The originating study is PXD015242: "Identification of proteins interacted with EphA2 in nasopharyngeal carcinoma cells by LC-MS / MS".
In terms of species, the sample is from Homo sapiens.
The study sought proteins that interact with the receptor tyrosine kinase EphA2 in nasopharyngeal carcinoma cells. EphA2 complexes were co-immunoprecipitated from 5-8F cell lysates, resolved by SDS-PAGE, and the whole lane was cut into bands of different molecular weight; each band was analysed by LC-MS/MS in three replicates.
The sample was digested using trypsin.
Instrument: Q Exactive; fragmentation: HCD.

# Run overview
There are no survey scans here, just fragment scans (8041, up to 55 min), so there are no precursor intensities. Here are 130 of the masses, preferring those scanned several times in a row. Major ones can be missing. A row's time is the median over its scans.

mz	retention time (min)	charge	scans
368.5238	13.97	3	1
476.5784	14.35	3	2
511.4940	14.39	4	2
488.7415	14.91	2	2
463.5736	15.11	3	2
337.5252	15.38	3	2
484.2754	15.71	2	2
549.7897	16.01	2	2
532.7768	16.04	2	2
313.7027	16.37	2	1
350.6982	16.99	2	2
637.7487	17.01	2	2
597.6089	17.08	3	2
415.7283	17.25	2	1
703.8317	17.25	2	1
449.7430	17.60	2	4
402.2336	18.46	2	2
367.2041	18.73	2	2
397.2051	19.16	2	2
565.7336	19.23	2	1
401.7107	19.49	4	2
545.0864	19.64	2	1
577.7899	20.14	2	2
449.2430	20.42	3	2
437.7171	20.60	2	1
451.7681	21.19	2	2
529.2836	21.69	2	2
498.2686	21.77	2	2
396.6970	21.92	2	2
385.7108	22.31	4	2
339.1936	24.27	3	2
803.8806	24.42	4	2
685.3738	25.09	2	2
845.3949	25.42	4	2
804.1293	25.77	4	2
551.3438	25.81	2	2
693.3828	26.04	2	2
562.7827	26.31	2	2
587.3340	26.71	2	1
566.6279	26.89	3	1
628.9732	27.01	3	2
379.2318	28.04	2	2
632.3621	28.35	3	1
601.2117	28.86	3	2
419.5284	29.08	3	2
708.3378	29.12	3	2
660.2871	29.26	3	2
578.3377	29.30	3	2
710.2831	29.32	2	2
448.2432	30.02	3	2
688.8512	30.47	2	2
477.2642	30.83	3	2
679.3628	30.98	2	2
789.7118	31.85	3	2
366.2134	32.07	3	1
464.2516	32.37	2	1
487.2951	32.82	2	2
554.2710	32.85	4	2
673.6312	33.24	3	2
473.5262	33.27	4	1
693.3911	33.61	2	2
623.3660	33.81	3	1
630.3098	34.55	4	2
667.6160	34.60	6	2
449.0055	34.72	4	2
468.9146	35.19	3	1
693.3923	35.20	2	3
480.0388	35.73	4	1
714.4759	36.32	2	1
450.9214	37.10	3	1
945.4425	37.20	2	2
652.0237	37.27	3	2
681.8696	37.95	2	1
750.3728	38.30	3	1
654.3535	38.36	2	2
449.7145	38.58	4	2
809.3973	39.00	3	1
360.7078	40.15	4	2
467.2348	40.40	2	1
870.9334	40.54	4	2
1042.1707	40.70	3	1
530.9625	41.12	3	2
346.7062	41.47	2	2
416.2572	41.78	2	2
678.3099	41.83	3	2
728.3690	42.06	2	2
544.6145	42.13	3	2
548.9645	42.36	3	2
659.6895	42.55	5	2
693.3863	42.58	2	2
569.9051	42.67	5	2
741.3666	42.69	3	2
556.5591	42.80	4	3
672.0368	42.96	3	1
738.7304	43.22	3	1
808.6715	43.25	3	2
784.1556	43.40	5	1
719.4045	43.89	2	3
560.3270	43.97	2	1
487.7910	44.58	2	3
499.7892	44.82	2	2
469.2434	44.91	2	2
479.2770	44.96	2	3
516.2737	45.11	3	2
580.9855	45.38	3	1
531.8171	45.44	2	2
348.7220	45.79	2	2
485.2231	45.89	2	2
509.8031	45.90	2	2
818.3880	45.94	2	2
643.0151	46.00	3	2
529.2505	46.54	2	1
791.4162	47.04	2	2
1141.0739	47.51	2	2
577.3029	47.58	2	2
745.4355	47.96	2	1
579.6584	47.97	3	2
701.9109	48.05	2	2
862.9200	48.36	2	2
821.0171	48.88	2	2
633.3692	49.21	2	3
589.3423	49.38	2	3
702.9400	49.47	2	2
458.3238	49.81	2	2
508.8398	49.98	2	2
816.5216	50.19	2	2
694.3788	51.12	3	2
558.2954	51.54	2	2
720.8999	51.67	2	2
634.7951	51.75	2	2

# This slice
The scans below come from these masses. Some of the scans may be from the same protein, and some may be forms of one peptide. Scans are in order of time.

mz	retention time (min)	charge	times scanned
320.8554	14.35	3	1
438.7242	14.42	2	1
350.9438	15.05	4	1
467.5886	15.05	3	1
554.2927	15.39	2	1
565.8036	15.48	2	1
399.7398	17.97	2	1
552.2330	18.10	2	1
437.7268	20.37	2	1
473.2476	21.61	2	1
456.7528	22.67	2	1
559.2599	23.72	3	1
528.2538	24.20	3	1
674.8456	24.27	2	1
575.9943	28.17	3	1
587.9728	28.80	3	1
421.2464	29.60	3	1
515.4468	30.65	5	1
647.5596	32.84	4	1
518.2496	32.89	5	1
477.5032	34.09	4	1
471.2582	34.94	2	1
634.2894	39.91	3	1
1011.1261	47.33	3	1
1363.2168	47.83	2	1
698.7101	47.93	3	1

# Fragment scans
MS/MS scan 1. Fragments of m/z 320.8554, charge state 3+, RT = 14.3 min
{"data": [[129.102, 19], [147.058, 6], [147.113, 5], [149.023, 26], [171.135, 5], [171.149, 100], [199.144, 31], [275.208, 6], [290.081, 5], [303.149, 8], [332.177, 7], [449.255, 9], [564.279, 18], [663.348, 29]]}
Candidates, best first:
  VVVVDC[+71.0371]KK	highly likely, 90%
Ion assignments: y1-H2O 129.10; y1 147.11; a2 171.15; b2 199.14; y2 275.21; internal DC[+71.0371] 290.08; internal C[+71.0371]K 303.15; y5++ 332.18; y3 449.26; y4 564.28; y5 663.35

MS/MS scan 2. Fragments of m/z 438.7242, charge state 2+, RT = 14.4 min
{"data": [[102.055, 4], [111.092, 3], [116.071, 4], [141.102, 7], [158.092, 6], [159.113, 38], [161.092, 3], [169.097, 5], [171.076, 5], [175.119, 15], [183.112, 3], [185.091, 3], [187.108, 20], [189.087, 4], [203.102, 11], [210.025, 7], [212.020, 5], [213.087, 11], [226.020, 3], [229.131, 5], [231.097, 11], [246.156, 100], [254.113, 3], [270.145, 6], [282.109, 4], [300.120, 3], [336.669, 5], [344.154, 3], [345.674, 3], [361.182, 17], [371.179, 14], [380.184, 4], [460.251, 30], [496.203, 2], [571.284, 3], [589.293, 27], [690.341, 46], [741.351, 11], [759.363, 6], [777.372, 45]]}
Candidates, best first:
  VSTEVDAR	almost certain, 99%
Ion assignments: imm E 102.06; y1-NH3 158.09; a2 159.11; internal ST-CO 161.09; b2-H2O 169.10; internal ST-H2O 171.08; y1 175.12; b2 187.11; internal ST 189.09; internal TE-CO 203.10; internal TE-H2O 213.09; y2-NH3 229.13; internal TE 231.10; y2 246.16; b3-H2O 270.15; y6-H2O++ 336.67; y3-NH3 344.15; y6++ 345.67; y3 361.18; y7-H2O++ 380.18; y4 460.25; y5-H2O 571.28; y5 589.29; y6 690.34; y7-H2O 759.36; y7 777.37

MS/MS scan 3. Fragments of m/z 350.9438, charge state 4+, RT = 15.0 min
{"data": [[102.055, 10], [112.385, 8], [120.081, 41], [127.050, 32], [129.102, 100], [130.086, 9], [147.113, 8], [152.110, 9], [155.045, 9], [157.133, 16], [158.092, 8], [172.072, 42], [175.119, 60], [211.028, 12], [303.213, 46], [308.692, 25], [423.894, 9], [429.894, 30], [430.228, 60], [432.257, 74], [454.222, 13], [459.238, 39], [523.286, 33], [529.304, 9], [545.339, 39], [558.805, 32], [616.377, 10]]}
Candidates, best first: no peptide assigned

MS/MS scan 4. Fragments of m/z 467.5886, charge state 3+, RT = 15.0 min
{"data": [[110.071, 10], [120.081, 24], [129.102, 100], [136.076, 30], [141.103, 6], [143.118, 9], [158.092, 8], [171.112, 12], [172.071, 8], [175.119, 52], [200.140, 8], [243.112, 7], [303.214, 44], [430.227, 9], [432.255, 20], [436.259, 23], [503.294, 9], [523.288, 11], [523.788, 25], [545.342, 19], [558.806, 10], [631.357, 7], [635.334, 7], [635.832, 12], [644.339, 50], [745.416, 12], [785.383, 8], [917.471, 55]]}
Candidates, best first: none found

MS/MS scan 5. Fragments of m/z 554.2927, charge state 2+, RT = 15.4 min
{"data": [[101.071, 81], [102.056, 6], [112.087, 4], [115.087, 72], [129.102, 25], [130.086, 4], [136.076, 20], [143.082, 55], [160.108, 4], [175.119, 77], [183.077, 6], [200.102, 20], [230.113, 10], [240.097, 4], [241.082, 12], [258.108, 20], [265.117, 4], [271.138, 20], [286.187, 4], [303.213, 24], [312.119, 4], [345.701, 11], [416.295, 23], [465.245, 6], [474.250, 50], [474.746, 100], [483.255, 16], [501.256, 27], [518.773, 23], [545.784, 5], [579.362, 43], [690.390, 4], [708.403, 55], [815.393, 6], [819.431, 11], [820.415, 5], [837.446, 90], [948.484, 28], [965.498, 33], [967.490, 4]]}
Candidates, best first: not identified

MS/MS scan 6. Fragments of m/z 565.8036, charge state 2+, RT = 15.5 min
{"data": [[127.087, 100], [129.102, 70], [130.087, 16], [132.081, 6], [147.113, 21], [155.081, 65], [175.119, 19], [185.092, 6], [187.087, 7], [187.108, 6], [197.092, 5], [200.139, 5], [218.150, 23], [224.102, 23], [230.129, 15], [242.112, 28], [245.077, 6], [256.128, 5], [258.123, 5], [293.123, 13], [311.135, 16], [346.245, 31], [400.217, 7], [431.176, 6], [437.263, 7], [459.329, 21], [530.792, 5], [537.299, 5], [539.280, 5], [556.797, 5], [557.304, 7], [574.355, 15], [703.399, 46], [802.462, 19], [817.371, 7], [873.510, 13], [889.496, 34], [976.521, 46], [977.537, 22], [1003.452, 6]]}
Candidates, best first:
  GPSSVEDIKAK	almost certain, 99%
Ion assignments: a2 127.09; y1-H2O 129.10; y1-NH3 130.09; y1 147.11; b2 155.08; internal PS 185.09; internal SV 187.11; y2-H2O 200.14; y2 218.15; b3-H2O 224.10; b3 242.11; internal ED 245.08; b4-H2O 311.14; y3 346.25; internal SVED 431.18; y4 459.33; y10++ 537.30; precursor-H2O++ 556.80; precursor-H2O++ iso1 557.30; y5 574.36; y6 703.40; y7 802.46; y8 889.50; y9 976.52

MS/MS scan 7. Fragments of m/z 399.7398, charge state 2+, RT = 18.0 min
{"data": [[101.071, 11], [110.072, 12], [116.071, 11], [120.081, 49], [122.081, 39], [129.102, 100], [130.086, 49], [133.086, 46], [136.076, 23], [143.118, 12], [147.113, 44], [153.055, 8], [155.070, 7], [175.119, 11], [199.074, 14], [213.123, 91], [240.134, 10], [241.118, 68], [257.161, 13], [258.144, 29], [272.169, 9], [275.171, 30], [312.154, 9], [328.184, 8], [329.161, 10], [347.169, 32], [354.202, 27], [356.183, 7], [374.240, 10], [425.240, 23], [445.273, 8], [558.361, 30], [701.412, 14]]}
Candidates, best first:
  PE[+14.0157]LAVQK	highly likely, 90%
Ion assignments: imm Q 101.07; y1-H2O 129.10; y1-NH3 130.09; y1 147.11; a2 213.12; b2 241.12; y2-H2O 257.16; y2-NH3 258.14; y2 275.17; internal E[+14.0157]LA 328.18; b3 354.20; y3 374.24; b4 425.24; y4 445.27; y5 558.36

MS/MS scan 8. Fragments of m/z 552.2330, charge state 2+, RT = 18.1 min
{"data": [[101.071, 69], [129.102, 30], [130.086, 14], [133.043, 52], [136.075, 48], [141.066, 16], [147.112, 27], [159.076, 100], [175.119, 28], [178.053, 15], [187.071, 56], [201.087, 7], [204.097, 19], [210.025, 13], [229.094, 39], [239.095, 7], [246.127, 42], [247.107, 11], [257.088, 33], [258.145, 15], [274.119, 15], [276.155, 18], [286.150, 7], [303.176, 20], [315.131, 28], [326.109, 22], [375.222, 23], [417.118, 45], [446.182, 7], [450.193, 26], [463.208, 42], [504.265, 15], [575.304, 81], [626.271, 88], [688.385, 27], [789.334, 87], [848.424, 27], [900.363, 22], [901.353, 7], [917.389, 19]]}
Candidates, best first:
  DAQYYC[+57.0215]QR	almost certain, 99%
Ion assignments: imm Q 101.07; imm C(cam) 133.04; imm Y 136.08; a2 159.08; y1 175.12; b2 187.07; y2-NH3 286.15; y2 303.18; b3 315.13; y3-NH3 446.18; y3 463.21; y4 626.27; y5 789.33; y6-NH3 900.36; y6 917.39

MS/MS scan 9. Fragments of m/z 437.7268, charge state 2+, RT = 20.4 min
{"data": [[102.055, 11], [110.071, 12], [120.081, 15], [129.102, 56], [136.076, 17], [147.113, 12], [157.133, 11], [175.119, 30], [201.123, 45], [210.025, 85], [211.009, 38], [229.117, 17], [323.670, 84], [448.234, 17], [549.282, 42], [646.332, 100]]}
Candidates, best first:
  IDPTLC[+57.0215]R	more likely than not, 80%
  anything else	less likely, 20%
Ion assignments: y1 175.12; a2 201.12; b2 229.12; y5++ 323.67; y3 448.23; y4 549.28; y5 646.33

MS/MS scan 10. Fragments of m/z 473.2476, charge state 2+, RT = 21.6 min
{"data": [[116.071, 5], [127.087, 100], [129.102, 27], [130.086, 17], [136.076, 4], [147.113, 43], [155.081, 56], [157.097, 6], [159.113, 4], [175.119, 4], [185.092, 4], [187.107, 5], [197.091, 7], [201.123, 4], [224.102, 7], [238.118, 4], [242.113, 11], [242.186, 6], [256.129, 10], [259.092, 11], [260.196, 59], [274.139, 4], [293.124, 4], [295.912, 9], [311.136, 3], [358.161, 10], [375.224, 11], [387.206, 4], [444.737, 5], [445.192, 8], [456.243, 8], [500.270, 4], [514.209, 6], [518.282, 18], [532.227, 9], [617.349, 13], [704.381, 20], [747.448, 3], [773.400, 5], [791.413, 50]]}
Against scan 6, this peptide measures about 185.11 Da lighter. Recurring here: scan 6's b2, b3 and y1. Shifted by that mass, divided by the ion's charge: that scan's y6 to 518.28 (y4 here), y7 to 617.35 (y5 here), y8 to 704.38 (y6 here), y9 to 791.41 (y7 here), y10++ to 444.74 (y8++ here).
Candidates, best first:
  GPSSVE[+14.0157]DIK	highly likely, 90%
Ion assignments: a2 127.09; y1-H2O 129.10; y1-NH3 130.09; y1 147.11; b2 155.08; internal PS-CO 157.10; internal SV-CO 159.11; internal PS 185.09; internal SV 187.11; b3-H2O 224.10; b3 242.11; y2-H2O 242.19; internal SSV-H2O 256.13; internal E[+14.0157]D 259.09; y2 260.20; internal SSV 274.14; b4-H2O 311.14; internal VE[+14.0157]D 358.16; y3 375.22; y7-H2O++ 387.21; y8++ 444.74; internal SVE[+14.0157]D 445.19; y4-H2O 500.27; y4 518.28; y5 617.35; y6 704.38; y7-H2O 773.40; y7 791.41

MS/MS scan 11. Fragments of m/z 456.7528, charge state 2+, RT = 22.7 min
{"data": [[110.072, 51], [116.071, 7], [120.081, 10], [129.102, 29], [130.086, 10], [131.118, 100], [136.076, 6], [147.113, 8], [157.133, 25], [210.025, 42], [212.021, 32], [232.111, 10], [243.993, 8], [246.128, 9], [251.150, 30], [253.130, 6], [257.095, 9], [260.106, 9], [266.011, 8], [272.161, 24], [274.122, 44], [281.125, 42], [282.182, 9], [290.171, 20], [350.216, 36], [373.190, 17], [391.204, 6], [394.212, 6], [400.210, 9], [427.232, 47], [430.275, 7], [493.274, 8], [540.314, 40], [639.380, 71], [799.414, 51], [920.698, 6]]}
Candidates, best first:
  LC[+57.0215]VLHE[+14.0157]K	highly likely, 90%
Ion assignments: imm H 110.07; y1-H2O 129.10; y1-NH3 130.09; y1 147.11; internal C[+57.0215]V-CO 232.11; a2 246.13; internal LH 251.15; internal HE[+14.0157]-CO 253.13; internal C[+57.0215]V 260.11; y2-H2O 272.16; b2 274.12; internal HE[+14.0157] 281.13; y2 290.17; internal VLH 350.22; b3 373.19; y6-H2O++ 391.20; internal LHE[+14.0157] 394.21; y6++ 400.21; y3 427.23; internal VLHE[+14.0157] 493.27; y4 540.31; y5 639.38; y6 799.41

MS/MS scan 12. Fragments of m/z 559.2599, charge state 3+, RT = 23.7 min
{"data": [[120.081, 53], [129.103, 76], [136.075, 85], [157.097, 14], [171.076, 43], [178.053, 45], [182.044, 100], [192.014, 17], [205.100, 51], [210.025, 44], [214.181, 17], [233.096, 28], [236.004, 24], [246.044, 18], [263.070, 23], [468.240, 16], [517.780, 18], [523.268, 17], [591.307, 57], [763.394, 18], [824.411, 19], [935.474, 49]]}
Candidates, best first:
  DM[+15.9949]TMFVTASKDNTAK	highly likely, 85%
  anything else	less likely, 15%
Ion assignments: imm F 120.08; y1-H2O 129.10; b2 263.07; y9++ 468.24; y10++ 517.78; y11++ 591.31; y7 763.39; y9 935.47

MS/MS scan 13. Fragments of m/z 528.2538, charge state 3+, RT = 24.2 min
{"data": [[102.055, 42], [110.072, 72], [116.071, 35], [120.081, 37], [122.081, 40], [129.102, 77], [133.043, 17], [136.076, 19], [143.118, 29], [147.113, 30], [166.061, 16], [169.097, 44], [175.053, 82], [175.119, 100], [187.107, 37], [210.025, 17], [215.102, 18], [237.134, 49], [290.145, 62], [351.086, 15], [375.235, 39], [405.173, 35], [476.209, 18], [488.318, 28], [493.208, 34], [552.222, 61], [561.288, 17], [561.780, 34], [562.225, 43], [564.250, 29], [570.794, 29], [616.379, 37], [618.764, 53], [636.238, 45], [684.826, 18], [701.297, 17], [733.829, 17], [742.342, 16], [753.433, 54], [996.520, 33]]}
Candidates, best first: no confident match

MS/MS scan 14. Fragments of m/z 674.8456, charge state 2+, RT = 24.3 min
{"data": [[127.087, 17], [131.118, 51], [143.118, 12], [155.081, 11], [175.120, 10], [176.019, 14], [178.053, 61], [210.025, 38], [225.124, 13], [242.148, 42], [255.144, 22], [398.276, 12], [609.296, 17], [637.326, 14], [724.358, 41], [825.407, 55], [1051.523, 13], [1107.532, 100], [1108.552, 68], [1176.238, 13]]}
Candidates, best first:
  LQGPQTSAEVYR	highly likely, 90%
Ion assignments: internal GP-CO 127.09; internal GP 155.08; y1 175.12; b2-NH3 225.12; b2 242.15; y11-H2O++ 609.30; y5 637.33; y6 724.36; y7 825.41; y10 1107.53

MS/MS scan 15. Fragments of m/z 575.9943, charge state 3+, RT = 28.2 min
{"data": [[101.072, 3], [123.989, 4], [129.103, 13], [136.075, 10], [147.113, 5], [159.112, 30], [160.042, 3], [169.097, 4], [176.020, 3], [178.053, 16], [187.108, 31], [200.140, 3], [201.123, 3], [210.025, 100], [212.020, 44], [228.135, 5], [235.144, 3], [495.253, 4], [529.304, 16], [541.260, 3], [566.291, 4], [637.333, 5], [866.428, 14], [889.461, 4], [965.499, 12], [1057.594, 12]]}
Candidates, best first: unknown

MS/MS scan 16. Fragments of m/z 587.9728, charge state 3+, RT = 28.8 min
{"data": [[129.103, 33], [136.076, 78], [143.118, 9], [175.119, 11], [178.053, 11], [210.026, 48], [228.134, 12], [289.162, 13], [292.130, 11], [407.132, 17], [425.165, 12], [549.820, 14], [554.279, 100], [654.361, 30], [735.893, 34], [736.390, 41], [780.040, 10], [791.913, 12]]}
Candidates, best first: none found

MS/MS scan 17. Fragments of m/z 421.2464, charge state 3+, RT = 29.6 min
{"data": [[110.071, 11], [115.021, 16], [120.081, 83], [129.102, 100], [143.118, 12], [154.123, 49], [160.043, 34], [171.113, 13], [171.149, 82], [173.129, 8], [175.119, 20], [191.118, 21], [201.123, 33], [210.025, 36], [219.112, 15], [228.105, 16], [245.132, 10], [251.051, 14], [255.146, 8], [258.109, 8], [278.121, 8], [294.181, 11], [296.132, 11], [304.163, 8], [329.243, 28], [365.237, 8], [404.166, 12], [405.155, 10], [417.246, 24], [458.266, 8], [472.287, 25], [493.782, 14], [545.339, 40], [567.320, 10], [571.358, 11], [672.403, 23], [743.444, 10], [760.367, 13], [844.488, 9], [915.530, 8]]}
Candidates, best first:
  KFAAD[+14.0157]AVKLER	more likely than not, 75%
  anything else	less likely, 25%
Ion assignments: imm F 120.08; y1 175.12; y2 304.16; y3 417.25; y8++ 458.27; y9++ 493.78; y4 545.34; y10++ 567.32; y7 844.49; y8 915.53

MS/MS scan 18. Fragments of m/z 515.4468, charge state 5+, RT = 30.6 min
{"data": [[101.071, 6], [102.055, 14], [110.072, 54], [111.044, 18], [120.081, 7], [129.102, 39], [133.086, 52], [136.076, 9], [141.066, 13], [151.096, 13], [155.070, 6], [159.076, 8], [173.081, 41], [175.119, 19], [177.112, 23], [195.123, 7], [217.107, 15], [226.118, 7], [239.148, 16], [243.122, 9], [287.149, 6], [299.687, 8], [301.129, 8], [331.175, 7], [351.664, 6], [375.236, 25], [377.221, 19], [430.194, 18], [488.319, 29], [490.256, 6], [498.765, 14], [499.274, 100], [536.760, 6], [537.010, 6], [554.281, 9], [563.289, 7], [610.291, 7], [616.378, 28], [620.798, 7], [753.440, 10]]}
Candidates, best first:
  ADKDYHFKVDNDENEHQLSLR	almost certain, 99%
Ion assignments: imm Q 101.07; imm E 102.06; imm H 110.07; imm F 120.08; imm Y 136.08; a2 159.08; y1 175.12; y5-H2O++ 299.69; internal YH 301.13; y3 375.24; y6++ 377.22; b4 430.19; y4 488.32; y8-NH3++ 490.26; y8++ 498.77; y9-H2O++ 554.28; y9++ 563.29; b10++ 610.29; y5 616.38; y10++ 620.80; y6 753.44

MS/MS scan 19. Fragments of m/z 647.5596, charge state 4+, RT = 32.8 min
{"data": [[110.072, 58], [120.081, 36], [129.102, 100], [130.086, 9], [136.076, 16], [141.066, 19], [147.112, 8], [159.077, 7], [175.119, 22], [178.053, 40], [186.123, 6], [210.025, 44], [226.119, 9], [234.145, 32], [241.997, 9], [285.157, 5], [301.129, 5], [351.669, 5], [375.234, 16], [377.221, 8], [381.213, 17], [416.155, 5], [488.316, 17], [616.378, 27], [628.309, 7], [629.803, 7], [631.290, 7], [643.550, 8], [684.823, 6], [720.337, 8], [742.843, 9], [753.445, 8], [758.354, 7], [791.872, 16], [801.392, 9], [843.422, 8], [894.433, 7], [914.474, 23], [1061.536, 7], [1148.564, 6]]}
Candidates, best first: unknown

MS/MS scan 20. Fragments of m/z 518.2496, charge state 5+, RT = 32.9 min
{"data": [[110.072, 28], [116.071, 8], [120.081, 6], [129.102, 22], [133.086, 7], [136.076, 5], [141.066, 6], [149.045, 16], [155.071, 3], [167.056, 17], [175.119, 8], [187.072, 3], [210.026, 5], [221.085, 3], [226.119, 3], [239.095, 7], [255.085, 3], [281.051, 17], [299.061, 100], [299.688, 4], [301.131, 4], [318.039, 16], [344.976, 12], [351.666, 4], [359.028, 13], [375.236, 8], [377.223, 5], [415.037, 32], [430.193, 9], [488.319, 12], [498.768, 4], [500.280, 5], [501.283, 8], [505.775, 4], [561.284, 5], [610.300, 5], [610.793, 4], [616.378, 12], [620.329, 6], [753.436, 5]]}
Candidates, best first:
  ADKDYHFKVDNDE[+14.0157]NEHQLSLR	less likely, 15%
  ADKDYHFKVDNDENE[+14.0157]HQLSLR	less likely, 15%
  anything else	more likely than not, 70%
These differ only in where the modification sits.
Ion assignments under the best match: imm H 110.07; imm F 120.08; imm Y 136.08; y1 175.12; b2 187.07; y5-H2O++ 299.69; y3 375.24; y6++ 377.22; b4 430.19; y4 488.32; y8++ 498.77; y9-H2O++ 561.28; y5 616.38; y6 753.44

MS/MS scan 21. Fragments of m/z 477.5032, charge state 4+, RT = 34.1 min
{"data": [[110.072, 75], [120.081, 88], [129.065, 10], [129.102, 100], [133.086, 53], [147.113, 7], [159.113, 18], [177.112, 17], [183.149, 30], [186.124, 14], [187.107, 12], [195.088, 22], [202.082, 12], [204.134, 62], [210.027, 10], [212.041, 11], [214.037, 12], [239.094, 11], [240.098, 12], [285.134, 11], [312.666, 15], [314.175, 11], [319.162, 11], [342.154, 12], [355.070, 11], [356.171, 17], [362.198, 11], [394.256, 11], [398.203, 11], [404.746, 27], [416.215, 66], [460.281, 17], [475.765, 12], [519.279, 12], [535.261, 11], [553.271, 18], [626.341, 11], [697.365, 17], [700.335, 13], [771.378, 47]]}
Candidates, best first:
  VKGHFGPINSVAFHPDGK	almost certain, 99%
Ion assignments: imm H 110.07; imm F 120.08; y1-H2O 129.10; y1 147.11; y2-H2O 186.12; y2-NH3 187.11; internal GH 195.09; internal NS 202.08; y2 204.13; internal HF 285.13; y3 319.16; internal GHF 342.15; internal AFH 356.17; b7++ 362.20; y4-H2O 398.20; y4 416.22; b9++ 475.77; b10++ 519.28; y5-H2O 535.26; y5 553.27; b6 626.34; y6 700.34; y7 771.38

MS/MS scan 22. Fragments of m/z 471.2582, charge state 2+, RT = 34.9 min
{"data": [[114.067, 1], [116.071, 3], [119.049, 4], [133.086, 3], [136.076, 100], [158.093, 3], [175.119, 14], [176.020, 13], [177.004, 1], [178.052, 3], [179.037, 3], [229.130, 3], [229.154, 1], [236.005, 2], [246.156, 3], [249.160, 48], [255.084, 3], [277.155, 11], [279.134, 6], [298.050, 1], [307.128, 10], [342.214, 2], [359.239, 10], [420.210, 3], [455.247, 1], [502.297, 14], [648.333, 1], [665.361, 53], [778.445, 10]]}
Candidates, best first:
  YLYE[+14.0157]IAR	highly likely, 90%
Ion assignments: imm Y 136.08; y1-NH3 158.09; y1 175.12; y2-NH3 229.13; y2 246.16; a2 249.16; b2 277.16; internal YE[+14.0157]-CO 279.13; internal YE[+14.0157] 307.13; y3-NH3 342.21; y3 359.24; internal LYE[+14.0157] 420.21; y4 502.30; y5-NH3 648.33; y5 665.36; y6 778.45

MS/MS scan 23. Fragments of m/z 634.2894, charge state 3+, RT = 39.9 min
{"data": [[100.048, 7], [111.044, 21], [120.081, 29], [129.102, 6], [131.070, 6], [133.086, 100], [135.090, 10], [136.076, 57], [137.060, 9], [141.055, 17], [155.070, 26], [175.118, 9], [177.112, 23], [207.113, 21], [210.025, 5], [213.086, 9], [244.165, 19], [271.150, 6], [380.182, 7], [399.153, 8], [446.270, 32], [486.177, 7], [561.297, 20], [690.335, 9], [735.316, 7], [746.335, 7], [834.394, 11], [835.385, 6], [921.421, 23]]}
Candidates, best first:
  FSPDGELYASGSEDGTLR	highly likely, 90%
Ion assignments: imm F 120.08; imm Y 136.08; y1 175.12; a2 207.11; internal PD 213.09; y7-H2O++ 380.18; y4 446.27; y5 561.30; y6 690.34; b7 746.34; y8 834.39; y9 921.42

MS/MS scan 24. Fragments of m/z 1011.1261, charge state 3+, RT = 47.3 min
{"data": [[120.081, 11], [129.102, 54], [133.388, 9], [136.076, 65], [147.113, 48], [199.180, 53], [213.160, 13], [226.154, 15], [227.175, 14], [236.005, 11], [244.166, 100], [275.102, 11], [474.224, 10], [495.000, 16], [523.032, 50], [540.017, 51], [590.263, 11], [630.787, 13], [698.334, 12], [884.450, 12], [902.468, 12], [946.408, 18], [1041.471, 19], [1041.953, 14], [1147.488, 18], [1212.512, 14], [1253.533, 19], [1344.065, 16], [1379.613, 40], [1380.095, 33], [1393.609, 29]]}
Candidates, best first:
  KPKVVFSSDESSEEDLSAEM[+15.9949]TEDETPK as its M+1 isotope	about even, 60%
  anything else	about even, 40%
Ion assignments: imm F 120.08; y1-H2O 129.10; y1 147.11; b2 226.15; y2 244.17; y11 1253.53

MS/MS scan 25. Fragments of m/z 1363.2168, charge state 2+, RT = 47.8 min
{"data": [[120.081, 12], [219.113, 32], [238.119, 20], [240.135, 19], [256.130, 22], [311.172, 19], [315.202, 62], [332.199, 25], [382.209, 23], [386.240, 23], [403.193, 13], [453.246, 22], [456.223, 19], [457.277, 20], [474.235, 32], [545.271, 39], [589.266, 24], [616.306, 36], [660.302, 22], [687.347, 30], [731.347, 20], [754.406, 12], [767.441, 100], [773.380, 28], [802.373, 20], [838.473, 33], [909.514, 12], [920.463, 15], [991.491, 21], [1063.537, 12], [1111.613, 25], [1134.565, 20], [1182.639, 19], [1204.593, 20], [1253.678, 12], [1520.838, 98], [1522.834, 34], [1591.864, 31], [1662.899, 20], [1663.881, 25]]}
Candidates, best first:
  FLADPSAFVAAAPVAADTTAAPAAAAAPAK	highly likely, 90%
Ion assignments: imm F 120.08; internal PSA-H2O 238.12; internal AAP 240.14; internal PSA 256.13; internal AAAP 311.17; y3 315.20; b3 332.20; internal PAAAA 382.21; y4 386.24; internal PAAAAA 453.25; y5 457.28; y9 767.44; y10 838.47; y11 909.51; y13 1111.61

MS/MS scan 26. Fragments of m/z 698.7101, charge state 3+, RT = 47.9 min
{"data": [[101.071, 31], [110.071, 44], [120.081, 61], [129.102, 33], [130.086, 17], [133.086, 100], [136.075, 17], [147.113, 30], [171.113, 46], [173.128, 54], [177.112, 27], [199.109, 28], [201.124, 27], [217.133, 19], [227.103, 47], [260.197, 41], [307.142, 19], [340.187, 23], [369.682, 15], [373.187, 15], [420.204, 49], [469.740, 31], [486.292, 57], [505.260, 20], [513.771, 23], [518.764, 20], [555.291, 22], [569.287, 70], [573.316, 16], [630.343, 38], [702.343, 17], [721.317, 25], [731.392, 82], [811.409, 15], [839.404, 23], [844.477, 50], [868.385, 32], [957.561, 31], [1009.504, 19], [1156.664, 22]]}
Candidates, best first:
  QLVFNEILQAAYQLMVDV	about even, 60%
  GLVC[+57.0215]M[+15.9949]VC[+57.0215]GGALATLKVSTIK	less likely, 10%
  anything else	less likely, 30%
More than one sequence is compatible with the scan.
Ion assignments under the best match: a1 101.07; imm F 120.08; imm Y 136.08; y9 1009.50

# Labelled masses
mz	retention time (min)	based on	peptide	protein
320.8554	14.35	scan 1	VVVVDC[+71.0371]KK	TIMM50
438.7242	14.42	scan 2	VSTEVDAR	TALDO1
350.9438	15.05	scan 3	unknown	-
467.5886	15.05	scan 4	unknown	-
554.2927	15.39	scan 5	unknown	-
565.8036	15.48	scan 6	GPSSVEDIKAK	NPM1
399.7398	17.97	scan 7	PE[+14.0157]LAVQK	PSMD7
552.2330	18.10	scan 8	DAQYYC[+57.0215]QR	SUGT1
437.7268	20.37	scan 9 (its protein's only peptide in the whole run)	IDPTLC[+57.0215]R (uncertain)	EIF2S3 (or a close relative), if the peptide is right (rests on one peptide)
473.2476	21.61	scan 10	GPSSVE[+14.0157]DIK	NPM1
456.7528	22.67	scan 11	LC[+57.0215]VLHE[+14.0157]K	ALB of Bos taurus, a contaminant
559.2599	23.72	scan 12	DM[+15.9949]TMFVTASKDNTAK	EIF3I
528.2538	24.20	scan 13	unknown	-
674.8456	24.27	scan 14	LQGPQTSAEVYR	GPD1L
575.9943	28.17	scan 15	unknown	-
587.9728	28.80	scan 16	unknown	-
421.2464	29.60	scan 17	KFAAD[+14.0157]AVKLER (uncertain)	TALDO1, if the peptide is right
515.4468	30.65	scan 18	ADKDYHFKVDNDENEHQLSLR	NPM1
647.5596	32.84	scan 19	unknown	-
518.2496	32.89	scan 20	ADKDYHFKVDNDE[+14.0157]NEHQLSLR (only a guess)	NPM1, if the peptide is right
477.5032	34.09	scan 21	VKGHFGPINSVAFHPDGK	EIF3I
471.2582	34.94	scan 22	YLYE[+14.0157]IAR	ALB of Bos taurus, a contaminant
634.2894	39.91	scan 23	FSPDGELYASGSEDGTLR	STRAP
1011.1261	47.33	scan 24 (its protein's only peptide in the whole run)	KPKVVFSSDESSEEDLSAEM[+15.9949]TEDETPK as its M+1 isotope (uncertain)	NCAPD2, if the peptide is right (rests on one peptide)
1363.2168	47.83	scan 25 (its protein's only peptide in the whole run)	FLADPSAFVAAAPVAADTTAAPAAAAAPAK	RPLP0P6 (rests on one peptide)
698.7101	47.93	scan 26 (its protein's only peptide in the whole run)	QLVFNEILQAAYQLMVDV (uncertain)	PUM1, if the peptide is right (rests on one peptide)

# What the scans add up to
- Scans 6, 10 and 18: 3 peptides of Nucleophosmin (NPM1, P06748). These scans cover residues 25-45 and 240-250 of its 294 residues. Scan 20 may belong here too.
- Scans 11 and 22: 2 peptides of Albumin (ALB, P02769, Bos taurus), a common contaminant. These scans cover residues 161-167 and 483-489 of its 607 residues.
- Scans 12 and 21: 2 peptides of Eukaryotic translation initiation factor 3 subunit I (EIF3I, Q13347). These scans cover residues 199-213 and 281-298 of its 325 residues.